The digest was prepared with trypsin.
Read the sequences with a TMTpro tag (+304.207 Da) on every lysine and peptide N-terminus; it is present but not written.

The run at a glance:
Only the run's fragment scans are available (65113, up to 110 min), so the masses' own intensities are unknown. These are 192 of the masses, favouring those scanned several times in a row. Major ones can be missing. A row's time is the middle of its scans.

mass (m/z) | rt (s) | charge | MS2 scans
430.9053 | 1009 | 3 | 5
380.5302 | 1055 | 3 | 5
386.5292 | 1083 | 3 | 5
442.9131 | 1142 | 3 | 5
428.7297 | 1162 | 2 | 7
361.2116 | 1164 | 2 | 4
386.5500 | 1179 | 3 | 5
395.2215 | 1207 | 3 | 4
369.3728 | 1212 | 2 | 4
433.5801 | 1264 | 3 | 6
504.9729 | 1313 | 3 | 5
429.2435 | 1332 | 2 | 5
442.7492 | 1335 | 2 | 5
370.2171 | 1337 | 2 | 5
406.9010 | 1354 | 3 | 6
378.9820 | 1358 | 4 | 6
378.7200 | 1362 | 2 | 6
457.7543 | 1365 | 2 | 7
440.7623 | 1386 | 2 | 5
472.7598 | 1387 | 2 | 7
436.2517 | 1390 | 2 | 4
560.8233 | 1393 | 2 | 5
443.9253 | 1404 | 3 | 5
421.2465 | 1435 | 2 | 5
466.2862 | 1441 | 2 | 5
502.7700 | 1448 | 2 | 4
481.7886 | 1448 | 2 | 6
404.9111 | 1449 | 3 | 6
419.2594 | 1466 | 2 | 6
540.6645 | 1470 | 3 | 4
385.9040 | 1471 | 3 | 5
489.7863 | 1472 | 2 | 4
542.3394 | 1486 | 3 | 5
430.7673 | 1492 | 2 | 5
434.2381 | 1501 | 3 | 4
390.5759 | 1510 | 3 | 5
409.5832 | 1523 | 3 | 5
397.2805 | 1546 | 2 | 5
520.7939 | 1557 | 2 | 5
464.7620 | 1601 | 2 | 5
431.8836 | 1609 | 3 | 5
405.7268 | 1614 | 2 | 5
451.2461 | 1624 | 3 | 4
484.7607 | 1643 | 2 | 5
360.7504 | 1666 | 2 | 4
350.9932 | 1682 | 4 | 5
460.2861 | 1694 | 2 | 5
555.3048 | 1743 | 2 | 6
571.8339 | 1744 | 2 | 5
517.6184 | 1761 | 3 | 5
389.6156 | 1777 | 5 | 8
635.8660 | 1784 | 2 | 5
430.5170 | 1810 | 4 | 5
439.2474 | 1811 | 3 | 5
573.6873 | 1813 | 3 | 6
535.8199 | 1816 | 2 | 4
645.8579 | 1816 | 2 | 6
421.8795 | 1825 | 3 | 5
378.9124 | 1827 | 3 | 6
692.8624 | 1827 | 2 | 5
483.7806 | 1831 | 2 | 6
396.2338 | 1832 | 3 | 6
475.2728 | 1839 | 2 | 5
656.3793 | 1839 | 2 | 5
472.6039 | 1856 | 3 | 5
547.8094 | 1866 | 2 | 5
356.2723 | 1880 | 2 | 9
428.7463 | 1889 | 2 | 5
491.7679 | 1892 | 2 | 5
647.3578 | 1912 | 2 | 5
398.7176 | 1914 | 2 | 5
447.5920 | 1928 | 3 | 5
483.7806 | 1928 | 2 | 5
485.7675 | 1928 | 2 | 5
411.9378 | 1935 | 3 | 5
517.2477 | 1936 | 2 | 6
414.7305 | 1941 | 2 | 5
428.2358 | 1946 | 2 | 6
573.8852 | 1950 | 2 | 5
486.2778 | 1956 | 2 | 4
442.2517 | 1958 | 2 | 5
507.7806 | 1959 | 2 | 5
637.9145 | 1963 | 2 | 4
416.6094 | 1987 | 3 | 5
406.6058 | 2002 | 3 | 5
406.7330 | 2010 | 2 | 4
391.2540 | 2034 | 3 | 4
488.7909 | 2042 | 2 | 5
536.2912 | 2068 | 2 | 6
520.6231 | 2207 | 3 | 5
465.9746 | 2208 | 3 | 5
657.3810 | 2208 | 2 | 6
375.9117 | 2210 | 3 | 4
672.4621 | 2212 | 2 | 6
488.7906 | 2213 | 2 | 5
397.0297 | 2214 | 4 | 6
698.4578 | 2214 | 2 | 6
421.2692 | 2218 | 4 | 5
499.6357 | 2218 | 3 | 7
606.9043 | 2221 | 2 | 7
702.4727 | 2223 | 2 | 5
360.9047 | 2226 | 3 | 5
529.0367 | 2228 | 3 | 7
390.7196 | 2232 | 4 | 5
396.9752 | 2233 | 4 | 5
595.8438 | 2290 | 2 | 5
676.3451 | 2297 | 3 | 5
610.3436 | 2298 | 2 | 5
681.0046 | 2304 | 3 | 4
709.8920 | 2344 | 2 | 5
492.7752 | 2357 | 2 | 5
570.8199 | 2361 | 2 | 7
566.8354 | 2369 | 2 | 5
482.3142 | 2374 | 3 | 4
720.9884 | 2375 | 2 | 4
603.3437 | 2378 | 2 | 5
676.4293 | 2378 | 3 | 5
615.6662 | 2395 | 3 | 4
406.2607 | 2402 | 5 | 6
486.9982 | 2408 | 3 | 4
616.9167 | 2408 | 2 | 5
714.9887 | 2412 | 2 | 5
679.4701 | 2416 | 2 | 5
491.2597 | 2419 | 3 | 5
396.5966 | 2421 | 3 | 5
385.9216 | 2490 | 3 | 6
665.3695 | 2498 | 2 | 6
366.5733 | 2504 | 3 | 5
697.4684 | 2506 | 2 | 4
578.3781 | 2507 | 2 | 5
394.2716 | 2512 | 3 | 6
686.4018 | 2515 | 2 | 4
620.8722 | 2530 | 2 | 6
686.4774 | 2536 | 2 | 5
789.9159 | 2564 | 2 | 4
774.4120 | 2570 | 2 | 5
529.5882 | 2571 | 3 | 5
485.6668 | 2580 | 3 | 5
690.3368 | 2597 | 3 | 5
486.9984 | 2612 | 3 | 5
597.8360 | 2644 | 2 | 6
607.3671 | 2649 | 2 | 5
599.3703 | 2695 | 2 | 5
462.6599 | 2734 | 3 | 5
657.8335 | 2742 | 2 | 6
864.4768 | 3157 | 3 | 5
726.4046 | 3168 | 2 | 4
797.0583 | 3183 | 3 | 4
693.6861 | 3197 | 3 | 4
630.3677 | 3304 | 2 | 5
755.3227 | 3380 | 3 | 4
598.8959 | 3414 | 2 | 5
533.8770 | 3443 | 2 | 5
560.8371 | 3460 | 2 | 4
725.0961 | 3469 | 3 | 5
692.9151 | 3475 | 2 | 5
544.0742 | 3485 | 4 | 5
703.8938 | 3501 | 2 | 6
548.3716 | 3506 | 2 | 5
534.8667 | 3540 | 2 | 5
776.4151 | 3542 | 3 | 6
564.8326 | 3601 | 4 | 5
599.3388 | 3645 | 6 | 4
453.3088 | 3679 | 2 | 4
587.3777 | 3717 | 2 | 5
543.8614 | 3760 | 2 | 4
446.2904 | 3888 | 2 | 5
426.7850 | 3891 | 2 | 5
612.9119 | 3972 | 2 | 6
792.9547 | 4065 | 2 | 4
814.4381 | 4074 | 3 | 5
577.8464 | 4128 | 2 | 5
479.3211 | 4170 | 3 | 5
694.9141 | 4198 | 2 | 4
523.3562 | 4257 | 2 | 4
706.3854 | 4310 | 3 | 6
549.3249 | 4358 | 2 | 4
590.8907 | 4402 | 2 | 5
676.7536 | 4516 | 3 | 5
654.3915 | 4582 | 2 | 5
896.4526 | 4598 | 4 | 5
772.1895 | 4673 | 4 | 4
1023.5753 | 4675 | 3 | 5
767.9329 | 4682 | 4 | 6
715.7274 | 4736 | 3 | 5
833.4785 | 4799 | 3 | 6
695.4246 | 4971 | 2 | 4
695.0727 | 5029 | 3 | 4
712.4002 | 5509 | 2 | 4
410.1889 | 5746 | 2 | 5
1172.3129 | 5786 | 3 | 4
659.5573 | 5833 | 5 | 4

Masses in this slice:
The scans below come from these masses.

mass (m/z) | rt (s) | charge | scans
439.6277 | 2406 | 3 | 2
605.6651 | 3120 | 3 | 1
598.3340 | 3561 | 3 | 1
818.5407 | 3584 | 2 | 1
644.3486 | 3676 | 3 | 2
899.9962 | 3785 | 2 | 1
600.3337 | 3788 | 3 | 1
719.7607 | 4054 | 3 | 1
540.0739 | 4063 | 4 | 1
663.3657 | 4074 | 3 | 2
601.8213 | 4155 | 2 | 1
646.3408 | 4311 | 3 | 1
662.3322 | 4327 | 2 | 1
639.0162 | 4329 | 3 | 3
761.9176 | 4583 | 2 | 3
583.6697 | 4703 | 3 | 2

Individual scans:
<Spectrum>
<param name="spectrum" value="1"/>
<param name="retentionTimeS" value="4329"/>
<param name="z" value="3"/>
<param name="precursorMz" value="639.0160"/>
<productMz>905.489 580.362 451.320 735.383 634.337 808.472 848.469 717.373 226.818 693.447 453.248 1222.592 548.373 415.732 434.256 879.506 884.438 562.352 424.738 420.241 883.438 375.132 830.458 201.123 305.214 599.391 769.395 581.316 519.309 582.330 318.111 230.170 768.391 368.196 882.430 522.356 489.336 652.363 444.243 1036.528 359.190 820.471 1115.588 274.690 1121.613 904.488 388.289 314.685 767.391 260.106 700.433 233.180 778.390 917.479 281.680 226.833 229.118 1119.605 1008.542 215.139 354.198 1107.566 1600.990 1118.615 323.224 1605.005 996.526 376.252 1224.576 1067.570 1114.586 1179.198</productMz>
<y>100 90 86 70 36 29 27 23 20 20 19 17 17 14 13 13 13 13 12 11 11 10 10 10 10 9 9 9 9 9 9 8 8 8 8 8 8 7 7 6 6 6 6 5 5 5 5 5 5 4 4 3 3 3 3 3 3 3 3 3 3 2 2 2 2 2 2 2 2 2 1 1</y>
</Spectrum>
Shortlist:
- DVDTLGMADIEK [near certain]
Marked peaks:
m/z 451.320: y1
m/z 580.362: y2
m/z 693.447: y3
m/z 808.472: y4
m/z 879.506: y5
m/z 1067.570: y7
m/z 420.241: b1
m/z 519.309: b2
m/z 634.337: b3
m/z 735.383: b4
m/z 848.469: b5
m/z 905.489: b6
m/z 1036.528: b7
m/z 1107.566: b8
m/z 1222.592: b9
m/z 562.352: y2-H2O
m/z 281.680: y2-H2O++
m/z 717.373: b4-H2O
m/z 830.458: b5-H2O
m/z 820.471: a5
m/z 201.123: internal DI-CO
m/z 215.139: internal TL
m/z 229.118: internal DI
m/z 260.106: internal GMA
m/z 318.111: internal MAD
m/z 375.132: internal GMAD
m/z 305.214: whole tag

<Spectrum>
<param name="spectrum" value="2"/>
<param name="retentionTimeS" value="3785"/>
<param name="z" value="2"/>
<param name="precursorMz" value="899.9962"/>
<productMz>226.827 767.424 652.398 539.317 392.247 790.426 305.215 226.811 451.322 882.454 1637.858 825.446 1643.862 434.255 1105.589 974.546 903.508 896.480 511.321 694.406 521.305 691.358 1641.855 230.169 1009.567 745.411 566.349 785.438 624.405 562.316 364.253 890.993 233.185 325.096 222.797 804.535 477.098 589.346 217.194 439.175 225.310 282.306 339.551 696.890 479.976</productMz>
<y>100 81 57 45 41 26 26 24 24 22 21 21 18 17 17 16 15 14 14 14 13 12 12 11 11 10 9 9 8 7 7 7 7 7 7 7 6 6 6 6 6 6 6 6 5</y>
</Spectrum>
Shortlist:
- EQEVLAMGADK [near certain]
Marked peaks:
m/z 451.322: y1
m/z 566.349: y2
m/z 694.406: y4
m/z 825.446: y5
m/z 896.480: y6
m/z 1009.567: y7
m/z 434.255: b1
m/z 562.316: b2
m/z 691.358: b3
m/z 790.426: b4
m/z 903.508: b5
m/z 974.546: b6
m/z 1105.589: b7
m/z 890.993: prec-H2O++
m/z 305.215: whole tag

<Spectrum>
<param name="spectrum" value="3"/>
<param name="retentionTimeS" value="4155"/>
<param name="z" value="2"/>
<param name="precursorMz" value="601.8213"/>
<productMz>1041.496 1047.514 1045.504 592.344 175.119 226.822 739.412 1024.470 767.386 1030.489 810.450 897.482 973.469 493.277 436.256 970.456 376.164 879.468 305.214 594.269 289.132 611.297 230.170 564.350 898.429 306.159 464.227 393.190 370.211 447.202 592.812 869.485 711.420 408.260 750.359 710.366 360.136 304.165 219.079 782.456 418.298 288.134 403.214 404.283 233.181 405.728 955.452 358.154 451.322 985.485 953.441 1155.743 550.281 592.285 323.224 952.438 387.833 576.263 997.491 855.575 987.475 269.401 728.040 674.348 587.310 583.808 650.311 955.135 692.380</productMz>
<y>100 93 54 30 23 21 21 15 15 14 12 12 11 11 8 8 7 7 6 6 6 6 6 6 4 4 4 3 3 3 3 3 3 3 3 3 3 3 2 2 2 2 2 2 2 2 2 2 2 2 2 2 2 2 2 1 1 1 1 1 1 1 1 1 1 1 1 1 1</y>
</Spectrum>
Shortlist:
- MGVFASMR [near certain]
Marked peaks:
m/z 175.119: y1
m/z 306.159: y2
m/z 393.190: y3
m/z 464.227: y4
m/z 611.297: y5
m/z 710.366: y6
m/z 767.386: y7
m/z 436.256: b1
m/z 493.277: b2
m/z 592.344: b3
m/z 739.412: b4
m/z 810.450: b5
m/z 897.482: b6
m/z 289.132: y2-NH3
m/z 376.164: y3-NH3
m/z 447.202: y4-NH3
m/z 594.269: y5-NH3
m/z 750.359: y7-NH3
m/z 879.468: b6-H2O
m/z 408.260: a1
m/z 564.350: a3
m/z 711.420: a4
m/z 782.456: a5
m/z 869.485: a6
m/z 592.812: prec-H2O++
m/z 304.165: internal GVF
m/z 305.214: whole tag

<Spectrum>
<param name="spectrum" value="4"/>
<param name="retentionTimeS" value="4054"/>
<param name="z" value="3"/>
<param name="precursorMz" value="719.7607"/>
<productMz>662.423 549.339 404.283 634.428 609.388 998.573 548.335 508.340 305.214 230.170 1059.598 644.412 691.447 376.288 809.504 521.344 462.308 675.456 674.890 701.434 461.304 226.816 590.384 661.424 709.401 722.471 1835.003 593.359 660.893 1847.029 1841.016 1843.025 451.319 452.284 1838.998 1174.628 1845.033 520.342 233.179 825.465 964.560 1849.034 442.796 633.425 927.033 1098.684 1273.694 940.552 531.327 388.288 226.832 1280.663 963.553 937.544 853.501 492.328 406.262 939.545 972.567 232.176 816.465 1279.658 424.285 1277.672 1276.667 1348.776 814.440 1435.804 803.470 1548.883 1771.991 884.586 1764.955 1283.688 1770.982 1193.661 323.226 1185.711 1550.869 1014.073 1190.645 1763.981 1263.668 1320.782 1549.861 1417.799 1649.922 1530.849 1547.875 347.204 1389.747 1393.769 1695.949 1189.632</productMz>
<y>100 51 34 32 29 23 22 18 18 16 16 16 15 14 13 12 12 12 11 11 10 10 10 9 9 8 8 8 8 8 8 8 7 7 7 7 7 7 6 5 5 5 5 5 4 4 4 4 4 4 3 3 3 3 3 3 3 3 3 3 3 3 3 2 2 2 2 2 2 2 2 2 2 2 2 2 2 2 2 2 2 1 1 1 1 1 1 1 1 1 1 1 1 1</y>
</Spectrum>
Shortlist:
- FKVDSYSITGK [near certain]
Marked peaks:
m/z 451.319: y1
m/z 508.340: y2
m/z 609.388: y3
m/z 722.471: y4
m/z 809.504: y5
m/z 972.567: y6
m/z 1059.598: y7
m/z 1174.628: y8
m/z 1273.694: y9
m/z 853.501: y10++
m/z 452.284: b1
m/z 884.586: b2
m/z 442.796: b2++
m/z 492.328: b3++
m/z 1098.684: b4
m/z 1185.711: b5
m/z 593.359: b5++
m/z 1348.776: b6
m/z 674.890: b6++
m/z 1435.804: b7
m/z 1548.883: b8
m/z 825.465: b9++
m/z 1417.799: b7-H2O
m/z 709.401: b7-H2O++
m/z 816.465: b9-H2O++
m/z 424.285: a1
m/z 1320.782: a6
m/z 305.214: whole tag

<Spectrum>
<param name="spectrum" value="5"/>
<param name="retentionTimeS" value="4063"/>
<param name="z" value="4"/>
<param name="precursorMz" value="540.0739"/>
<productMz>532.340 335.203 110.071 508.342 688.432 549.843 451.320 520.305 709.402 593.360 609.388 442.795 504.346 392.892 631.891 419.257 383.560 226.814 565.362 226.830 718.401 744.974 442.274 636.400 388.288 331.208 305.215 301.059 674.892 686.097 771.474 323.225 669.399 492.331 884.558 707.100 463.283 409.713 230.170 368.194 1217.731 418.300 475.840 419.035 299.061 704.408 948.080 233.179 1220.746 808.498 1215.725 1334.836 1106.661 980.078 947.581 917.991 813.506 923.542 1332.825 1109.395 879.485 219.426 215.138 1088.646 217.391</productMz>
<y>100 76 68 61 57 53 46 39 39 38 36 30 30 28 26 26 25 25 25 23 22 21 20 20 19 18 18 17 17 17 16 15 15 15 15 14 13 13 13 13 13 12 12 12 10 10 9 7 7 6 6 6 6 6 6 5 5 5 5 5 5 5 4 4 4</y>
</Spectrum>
The same neutral mass as scan 4, in a different charge state and at about the same time. The peaks in common include scan 4's b2++, b3++, b5++, b6++, y1, y2 and y3.
Shortlist:
- FKVDSYSITGK [near certain]
Marked peaks:
m/z 451.320: y1
m/z 508.342: y2
m/z 609.388: y3
m/z 442.795: b2++
m/z 492.331: b3++
m/z 549.843: b4++
m/z 593.360: b5++
m/z 674.892: b6++
m/z 718.401: b7++
m/z 709.402: b7-H2O++
m/z 305.215: whole tag

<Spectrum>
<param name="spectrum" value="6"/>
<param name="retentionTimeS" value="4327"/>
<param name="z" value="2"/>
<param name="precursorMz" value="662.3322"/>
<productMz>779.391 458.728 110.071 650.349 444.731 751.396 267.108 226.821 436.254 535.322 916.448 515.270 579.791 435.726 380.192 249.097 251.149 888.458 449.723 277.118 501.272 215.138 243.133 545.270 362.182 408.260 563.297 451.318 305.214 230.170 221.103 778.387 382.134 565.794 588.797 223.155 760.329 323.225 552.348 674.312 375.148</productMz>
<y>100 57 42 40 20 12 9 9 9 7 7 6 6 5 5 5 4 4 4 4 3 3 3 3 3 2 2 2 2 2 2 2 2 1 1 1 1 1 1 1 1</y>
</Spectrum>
Shortlist:
- MVDEHLEF [near certain]
Marked peaks:
m/z 545.270: y4
m/z 674.312: y5
m/z 436.254: b1
m/z 535.322: b2
m/z 650.349: b3
m/z 779.391: b4
m/z 916.448: b5
m/z 458.728: b5++
m/z 515.270: b6++
m/z 579.791: b7++
m/z 277.118: y2-H2O
m/z 449.723: b5-H2O++
m/z 408.260: a1
m/z 751.396: a4
m/z 888.458: a5
m/z 215.138: internal LE-CO
m/z 223.155: internal HL-CO
m/z 243.133: internal LE
m/z 249.097: internal EH-H2O
m/z 251.149: internal HL
m/z 267.108: internal EH
m/z 362.182: internal EHL-H2O
m/z 380.192: internal EHL
m/z 382.134: internal DEH
m/z 110.071: H immonium
m/z 305.214: whole tag

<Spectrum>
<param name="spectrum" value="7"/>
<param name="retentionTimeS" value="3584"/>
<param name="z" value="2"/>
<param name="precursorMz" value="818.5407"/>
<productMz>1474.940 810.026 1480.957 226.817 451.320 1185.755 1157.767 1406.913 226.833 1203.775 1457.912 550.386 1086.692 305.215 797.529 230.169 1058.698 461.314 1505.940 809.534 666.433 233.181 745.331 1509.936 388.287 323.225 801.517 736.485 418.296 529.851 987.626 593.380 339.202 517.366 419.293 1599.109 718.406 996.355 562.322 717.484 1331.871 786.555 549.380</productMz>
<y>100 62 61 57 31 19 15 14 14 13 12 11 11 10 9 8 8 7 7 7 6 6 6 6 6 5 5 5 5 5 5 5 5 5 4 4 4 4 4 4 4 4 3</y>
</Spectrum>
Shortlist:
- RILVNSVVK [near certain]
Marked peaks:
m/z 451.320: y1
m/z 550.386: y2
m/z 736.485: y4
m/z 461.314: b1
m/z 786.555: b4
m/z 987.626: b6
m/z 1086.692: b7
m/z 1185.755: b8
m/z 593.380: b8++
m/z 1157.767: y8-H2O
m/z 1058.698: a7
m/z 809.534: prec-H2O++
m/z 810.026: prec-NH3++
m/z 305.215: whole tag

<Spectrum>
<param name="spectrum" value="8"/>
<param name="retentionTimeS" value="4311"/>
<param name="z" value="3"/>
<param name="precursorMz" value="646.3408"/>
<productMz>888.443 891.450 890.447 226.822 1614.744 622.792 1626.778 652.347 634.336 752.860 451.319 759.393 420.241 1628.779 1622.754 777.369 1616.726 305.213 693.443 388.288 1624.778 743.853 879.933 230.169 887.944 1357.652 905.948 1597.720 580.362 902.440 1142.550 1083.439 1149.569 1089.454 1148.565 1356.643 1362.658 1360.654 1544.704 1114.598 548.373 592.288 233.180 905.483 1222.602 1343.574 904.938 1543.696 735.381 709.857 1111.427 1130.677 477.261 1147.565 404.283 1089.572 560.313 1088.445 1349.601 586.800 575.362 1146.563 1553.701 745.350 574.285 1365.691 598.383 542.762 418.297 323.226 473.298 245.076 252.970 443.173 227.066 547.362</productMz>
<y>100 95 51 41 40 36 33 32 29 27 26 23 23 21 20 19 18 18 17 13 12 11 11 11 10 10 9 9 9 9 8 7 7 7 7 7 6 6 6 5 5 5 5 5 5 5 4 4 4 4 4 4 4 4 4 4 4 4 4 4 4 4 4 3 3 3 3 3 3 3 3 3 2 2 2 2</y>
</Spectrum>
Relative to scan 1, the neutral mass is about 21.97 Da heavier. Recurring here: scan 1's b1, b3, b4, b6, y1, y2 and y3.
Shortlist:
- DVDTLGMADIEK with a sodium ion in place of a proton (+21.982 Da); the site is not settled [very likely]
Marked peaks:
m/z 451.319: y1
m/z 580.362: y2
m/z 693.443: y3
m/z 652.347: y9++
m/z 709.857: y10++
m/z 759.393: y11++
m/z 420.241: b1
m/z 634.336: b3
m/z 735.381: b4
m/z 905.483: b6
m/z 1357.652: b10
m/z 305.213: whole tag

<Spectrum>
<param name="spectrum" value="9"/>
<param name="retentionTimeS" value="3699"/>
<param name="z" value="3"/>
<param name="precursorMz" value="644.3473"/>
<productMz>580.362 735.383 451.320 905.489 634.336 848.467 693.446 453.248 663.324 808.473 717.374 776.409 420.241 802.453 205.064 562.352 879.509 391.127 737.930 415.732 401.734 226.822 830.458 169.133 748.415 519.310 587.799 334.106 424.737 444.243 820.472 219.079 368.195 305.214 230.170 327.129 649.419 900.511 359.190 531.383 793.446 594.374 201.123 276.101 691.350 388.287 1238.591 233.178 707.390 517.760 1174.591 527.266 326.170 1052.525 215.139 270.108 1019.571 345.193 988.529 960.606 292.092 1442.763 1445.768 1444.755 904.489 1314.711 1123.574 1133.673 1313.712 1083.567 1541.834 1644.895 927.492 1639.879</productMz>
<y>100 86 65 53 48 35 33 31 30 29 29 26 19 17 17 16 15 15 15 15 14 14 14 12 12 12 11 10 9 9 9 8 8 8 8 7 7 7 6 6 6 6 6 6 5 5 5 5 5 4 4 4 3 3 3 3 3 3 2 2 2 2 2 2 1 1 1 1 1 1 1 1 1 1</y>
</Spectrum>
Relative to scan 1, the neutral mass is about 15.99 Da heavier. The peaks in common include that scan's b4, b5, b6, y1, y2, y3, y4 and y5. Moved by the same mass: that scan's b7 to 1052.525, b9 to 1238.591, y7 to 1083.567.
Shortlist:
- DVDTLGM(ox)ADIEK [near certain]
Marked peaks:
m/z 451.320: y1
m/z 580.362: y2
m/z 693.446: y3
m/z 808.473: y4
m/z 879.509: y5
m/z 1083.567: y7
m/z 420.241: b1
m/z 519.310: b2
m/z 634.336: b3
m/z 735.383: b4
m/z 848.467: b5
m/z 905.489: b6
m/z 1052.525: b7
m/z 1238.591: b9
m/z 562.352: y2-H2O
m/z 1019.571: y7-CH4SO
m/z 717.374: b4-H2O
m/z 830.458: b5-H2O
m/z 988.529: b7-CH4SO
m/z 1174.591: b9-CH4SO
m/z 707.390: a4
m/z 820.472: a5
m/z 205.064: internal GM(ox)
m/z 215.139: internal TL
m/z 219.079: internal M(ox)A
m/z 276.101: internal GM(ox)A
m/z 334.106: internal M(ox)AD
m/z 391.127: internal GM(ox)AD
m/z 305.214: whole tag

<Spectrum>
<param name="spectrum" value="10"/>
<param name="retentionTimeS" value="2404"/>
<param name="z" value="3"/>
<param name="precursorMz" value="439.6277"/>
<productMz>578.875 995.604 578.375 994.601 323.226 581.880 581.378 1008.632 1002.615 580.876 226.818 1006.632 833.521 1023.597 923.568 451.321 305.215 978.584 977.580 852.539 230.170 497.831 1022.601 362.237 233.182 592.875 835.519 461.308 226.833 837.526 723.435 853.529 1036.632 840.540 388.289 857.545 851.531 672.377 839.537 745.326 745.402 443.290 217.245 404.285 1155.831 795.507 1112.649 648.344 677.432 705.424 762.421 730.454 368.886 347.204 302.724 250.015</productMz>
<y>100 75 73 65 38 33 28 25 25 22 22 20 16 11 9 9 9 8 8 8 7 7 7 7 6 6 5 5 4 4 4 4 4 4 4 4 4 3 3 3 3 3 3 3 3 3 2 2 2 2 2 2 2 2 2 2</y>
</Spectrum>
Shortlist: unknown

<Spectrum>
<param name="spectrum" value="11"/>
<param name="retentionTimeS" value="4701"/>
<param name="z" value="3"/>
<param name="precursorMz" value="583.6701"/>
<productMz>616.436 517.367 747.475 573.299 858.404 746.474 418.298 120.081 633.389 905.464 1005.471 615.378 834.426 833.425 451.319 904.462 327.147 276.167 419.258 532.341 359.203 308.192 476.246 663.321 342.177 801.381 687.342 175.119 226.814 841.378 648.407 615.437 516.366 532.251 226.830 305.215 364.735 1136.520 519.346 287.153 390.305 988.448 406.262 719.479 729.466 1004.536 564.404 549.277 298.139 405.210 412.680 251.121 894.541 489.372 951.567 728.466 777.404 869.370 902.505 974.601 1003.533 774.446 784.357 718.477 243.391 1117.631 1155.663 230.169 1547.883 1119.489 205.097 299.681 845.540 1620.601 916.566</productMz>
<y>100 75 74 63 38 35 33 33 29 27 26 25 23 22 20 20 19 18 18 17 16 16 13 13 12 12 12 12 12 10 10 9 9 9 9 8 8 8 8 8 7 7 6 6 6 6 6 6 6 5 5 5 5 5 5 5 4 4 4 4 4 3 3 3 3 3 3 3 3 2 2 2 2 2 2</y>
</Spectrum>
Shortlist:
- NLTLVAGINW(kyn)PSR [very likely]
Marked peaks:
m/z 175.119: y1
m/z 359.203: y3
m/z 549.277: y4
m/z 663.321: y5
m/z 833.425: y7
m/z 904.462: y8
m/z 1003.533: y9
m/z 419.258: b1
m/z 532.341: b2
m/z 633.389: b3
m/z 746.474: b4
m/z 845.540: b5
m/z 342.177: y3-NH3
m/z 532.251: y4-NH3
m/z 615.378: b3-H2O
m/z 728.466: b4-H2O
m/z 718.477: a4
m/z 305.215: whole tag
m/z 834.426: y7 isotope

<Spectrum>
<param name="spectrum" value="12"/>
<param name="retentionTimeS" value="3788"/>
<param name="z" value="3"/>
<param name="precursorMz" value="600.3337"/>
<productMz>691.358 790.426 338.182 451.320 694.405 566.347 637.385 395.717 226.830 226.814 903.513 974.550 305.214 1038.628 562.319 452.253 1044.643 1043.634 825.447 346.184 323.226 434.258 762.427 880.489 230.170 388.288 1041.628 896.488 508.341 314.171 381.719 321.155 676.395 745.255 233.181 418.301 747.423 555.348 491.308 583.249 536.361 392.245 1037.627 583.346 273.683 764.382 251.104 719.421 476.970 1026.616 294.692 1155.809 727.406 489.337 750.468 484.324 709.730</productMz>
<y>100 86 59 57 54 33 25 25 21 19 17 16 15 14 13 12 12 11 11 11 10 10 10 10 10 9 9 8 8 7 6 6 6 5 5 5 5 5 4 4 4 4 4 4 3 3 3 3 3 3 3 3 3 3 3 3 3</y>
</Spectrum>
Same neutral mass as scan 2, at another charge and at about the same time. Recurring here: scan 2's b4, b5, b6, y1, y2, y4, y5 and y6.
Shortlist:
- EQEVLAMGADK [near certain]
Marked peaks:
m/z 451.320: y1
m/z 566.347: y2
m/z 637.385: y3
m/z 694.405: y4
m/z 825.447: y5
m/z 896.488: y6
m/z 434.258: b1
m/z 562.319: b2
m/z 691.358: b3
m/z 790.426: b4
m/z 903.513: b5
m/z 974.550: b6
m/z 676.395: y4-H2O
m/z 305.214: whole tag

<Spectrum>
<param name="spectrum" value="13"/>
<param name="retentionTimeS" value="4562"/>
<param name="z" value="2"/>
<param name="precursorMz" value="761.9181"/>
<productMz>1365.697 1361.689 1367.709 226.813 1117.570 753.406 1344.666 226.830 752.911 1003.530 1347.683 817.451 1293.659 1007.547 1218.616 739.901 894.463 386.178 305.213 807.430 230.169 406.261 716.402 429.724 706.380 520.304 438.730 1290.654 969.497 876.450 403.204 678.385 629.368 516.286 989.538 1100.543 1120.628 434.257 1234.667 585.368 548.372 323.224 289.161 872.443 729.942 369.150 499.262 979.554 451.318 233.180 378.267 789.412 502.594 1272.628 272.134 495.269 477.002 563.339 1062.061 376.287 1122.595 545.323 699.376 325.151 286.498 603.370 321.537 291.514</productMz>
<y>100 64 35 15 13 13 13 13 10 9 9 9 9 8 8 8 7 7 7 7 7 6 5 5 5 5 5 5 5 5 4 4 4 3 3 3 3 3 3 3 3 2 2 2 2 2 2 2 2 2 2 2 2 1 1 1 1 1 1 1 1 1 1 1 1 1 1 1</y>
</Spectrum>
Shortlist:
- TNWTSLLNGGR [near certain]
Marked peaks:
m/z 289.161: y3
m/z 403.204: y4
m/z 516.286: y5
m/z 629.368: y6
m/z 716.402: y7
m/z 817.451: y8
m/z 1003.530: y9
m/z 1117.570: y10
m/z 406.261: b1
m/z 520.304: b2
m/z 706.380: b3
m/z 807.430: b4
m/z 894.463: b5
m/z 1007.547: b6
m/z 1120.628: b7
m/z 1234.667: b8
m/z 272.134: y3-NH3
m/z 386.178: y4-NH3
m/z 499.262: y5-NH3
m/z 699.376: y7-NH3
m/z 1100.543: y10-NH3
m/z 789.412: b4-H2O
m/z 876.450: b5-H2O
m/z 989.538: b6-H2O
m/z 378.267: a1
m/z 678.385: a3
m/z 979.554: a6
m/z 752.911: prec-H2O++
m/z 753.406: prec-NH3++
m/z 305.213: whole tag

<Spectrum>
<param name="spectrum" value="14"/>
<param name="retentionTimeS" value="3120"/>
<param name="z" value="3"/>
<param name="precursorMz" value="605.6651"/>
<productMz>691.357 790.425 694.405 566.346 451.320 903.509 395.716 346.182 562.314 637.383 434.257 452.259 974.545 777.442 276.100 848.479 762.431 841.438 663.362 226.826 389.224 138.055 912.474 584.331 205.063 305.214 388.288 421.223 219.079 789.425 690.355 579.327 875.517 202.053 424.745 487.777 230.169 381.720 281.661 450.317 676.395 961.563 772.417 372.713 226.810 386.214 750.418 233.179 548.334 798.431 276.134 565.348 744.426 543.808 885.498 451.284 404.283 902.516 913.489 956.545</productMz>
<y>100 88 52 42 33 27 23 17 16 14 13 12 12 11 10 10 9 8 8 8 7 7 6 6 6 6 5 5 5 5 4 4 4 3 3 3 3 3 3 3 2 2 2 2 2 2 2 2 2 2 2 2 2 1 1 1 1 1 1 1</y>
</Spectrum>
Compared with scan 12, the neutral mass is about 15.99 Da heavier. Shared peaks include scan 12's b3, b4, b5, b6, y1, y2, y3 and y4. Shifted by that mass: that scan's y5 to 841.438, y6 to 912.474.
Shortlist:
- EQEVLAM(ox)GADK [near certain]
Marked peaks:
m/z 451.320: y1
m/z 566.346: y2
m/z 637.383: y3
m/z 694.405: y4
m/z 841.438: y5
m/z 421.223: y5++
m/z 912.474: y6
m/z 434.257: b1
m/z 562.314: b2
m/z 691.357: b3
m/z 790.425: b4
m/z 903.509: b5
m/z 974.545: b6
m/z 548.334: y2-H2O
m/z 676.395: y4-H2O
m/z 777.442: y5-CH4SO
m/z 389.224: y5-CH4SO++
m/z 848.479: y6-CH4SO
m/z 961.563: y7-CH4SO
m/z 772.417: b4-H2O
m/z 885.498: b5-H2O
m/z 663.362: a3
m/z 762.431: a4
m/z 875.517: a5
m/z 584.331: prec-CH4SO+++
m/z 205.063: internal M(ox)G
m/z 219.079: internal AM(ox)
m/z 276.100: internal AM(ox)G
m/z 305.214: whole tag

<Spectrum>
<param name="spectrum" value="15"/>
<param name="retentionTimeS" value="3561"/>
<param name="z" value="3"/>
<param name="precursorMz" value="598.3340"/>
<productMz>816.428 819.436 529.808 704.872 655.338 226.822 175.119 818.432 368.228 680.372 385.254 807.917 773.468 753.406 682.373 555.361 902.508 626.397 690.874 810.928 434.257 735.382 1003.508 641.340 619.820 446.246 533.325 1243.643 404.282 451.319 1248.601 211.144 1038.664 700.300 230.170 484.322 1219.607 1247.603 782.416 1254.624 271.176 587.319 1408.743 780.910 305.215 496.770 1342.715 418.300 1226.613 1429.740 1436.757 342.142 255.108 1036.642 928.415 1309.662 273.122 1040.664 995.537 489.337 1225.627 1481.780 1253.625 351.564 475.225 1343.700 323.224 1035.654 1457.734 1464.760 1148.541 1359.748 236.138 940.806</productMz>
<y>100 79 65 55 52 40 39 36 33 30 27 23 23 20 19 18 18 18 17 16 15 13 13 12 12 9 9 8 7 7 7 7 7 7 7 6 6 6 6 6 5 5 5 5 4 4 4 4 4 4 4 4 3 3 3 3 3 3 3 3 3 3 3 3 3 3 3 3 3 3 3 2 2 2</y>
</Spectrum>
Shortlist:
- EVSDREFAAVPIR [near certain]
Marked peaks:
m/z 175.119: y1
m/z 385.254: y3
m/z 484.322: y4
m/z 555.361: y5
m/z 626.397: y6
m/z 773.468: y7
m/z 902.508: y8
m/z 529.808: y9++
m/z 587.319: y10++
m/z 1359.748: y12
m/z 680.372: y12++
m/z 434.257: b1
m/z 533.325: b2
m/z 735.382: b4
m/z 446.246: b5++
m/z 619.820: b8++
m/z 1309.662: b9
m/z 655.338: b9++
m/z 1408.743: b10
m/z 704.872: b10++
m/z 271.176: y2-NH3
m/z 368.228: y3-NH3
m/z 1243.643: y11-NH3
m/z 1342.715: y12-NH3
m/z 1003.508: b6-NH3
m/z 211.144: internal PI
m/z 305.215: whole tag

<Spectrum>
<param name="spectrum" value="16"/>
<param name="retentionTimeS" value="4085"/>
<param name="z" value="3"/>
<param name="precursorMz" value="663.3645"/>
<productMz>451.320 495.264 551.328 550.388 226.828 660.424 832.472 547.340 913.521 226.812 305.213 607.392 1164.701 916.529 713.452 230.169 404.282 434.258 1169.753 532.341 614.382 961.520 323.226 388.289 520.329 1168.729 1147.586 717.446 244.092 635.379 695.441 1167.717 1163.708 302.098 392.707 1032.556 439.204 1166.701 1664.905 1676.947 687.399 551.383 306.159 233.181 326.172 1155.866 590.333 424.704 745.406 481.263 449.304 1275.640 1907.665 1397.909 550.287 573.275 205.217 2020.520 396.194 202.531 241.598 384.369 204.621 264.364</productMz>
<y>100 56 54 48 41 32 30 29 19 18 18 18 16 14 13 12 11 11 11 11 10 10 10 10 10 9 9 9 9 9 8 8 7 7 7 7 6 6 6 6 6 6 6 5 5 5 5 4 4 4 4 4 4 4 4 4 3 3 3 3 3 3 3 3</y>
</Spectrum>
Shortlist:
- EILGDEADQYVK [near certain]
Marked peaks:
m/z 451.320: y1
m/z 550.388: y2
m/z 713.452: y3
m/z 434.258: b1
m/z 547.340: b2
m/z 660.424: b3
m/z 717.446: b4
m/z 832.472: b5
m/z 961.520: b6
m/z 1032.556: b7
m/z 1147.586: b8
m/z 1275.640: b9
m/z 695.441: y3-H2O
m/z 302.098: internal GDE
m/z 305.213: whole tag

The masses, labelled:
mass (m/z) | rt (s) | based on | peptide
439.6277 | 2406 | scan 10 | unlabelled
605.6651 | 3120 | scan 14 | EQEVLAM(ox)GADK
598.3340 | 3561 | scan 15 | EVSDREFAAVPIR
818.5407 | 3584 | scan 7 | RILVNSVVK
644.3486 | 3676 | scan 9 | DVDTLGM(ox)ADIEK
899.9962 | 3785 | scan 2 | EQEVLAMGADK
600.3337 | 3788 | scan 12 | EQEVLAMGADK
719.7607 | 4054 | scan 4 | FKVDSYSITGK
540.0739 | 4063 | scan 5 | FKVDSYSITGK
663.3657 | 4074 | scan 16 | EILGDEADQYVK
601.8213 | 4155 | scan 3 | MGVFASMR
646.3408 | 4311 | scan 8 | DVDTLGMADIEK with a sodium ion in place of a proton (+21.982 Da); the site is not settled
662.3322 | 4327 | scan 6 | MVDEHLEF
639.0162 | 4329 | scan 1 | DVDTLGMADIEK
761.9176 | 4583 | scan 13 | TNWTSLLNGGR
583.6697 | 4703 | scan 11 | NLTLVAGINW(kyn)PSR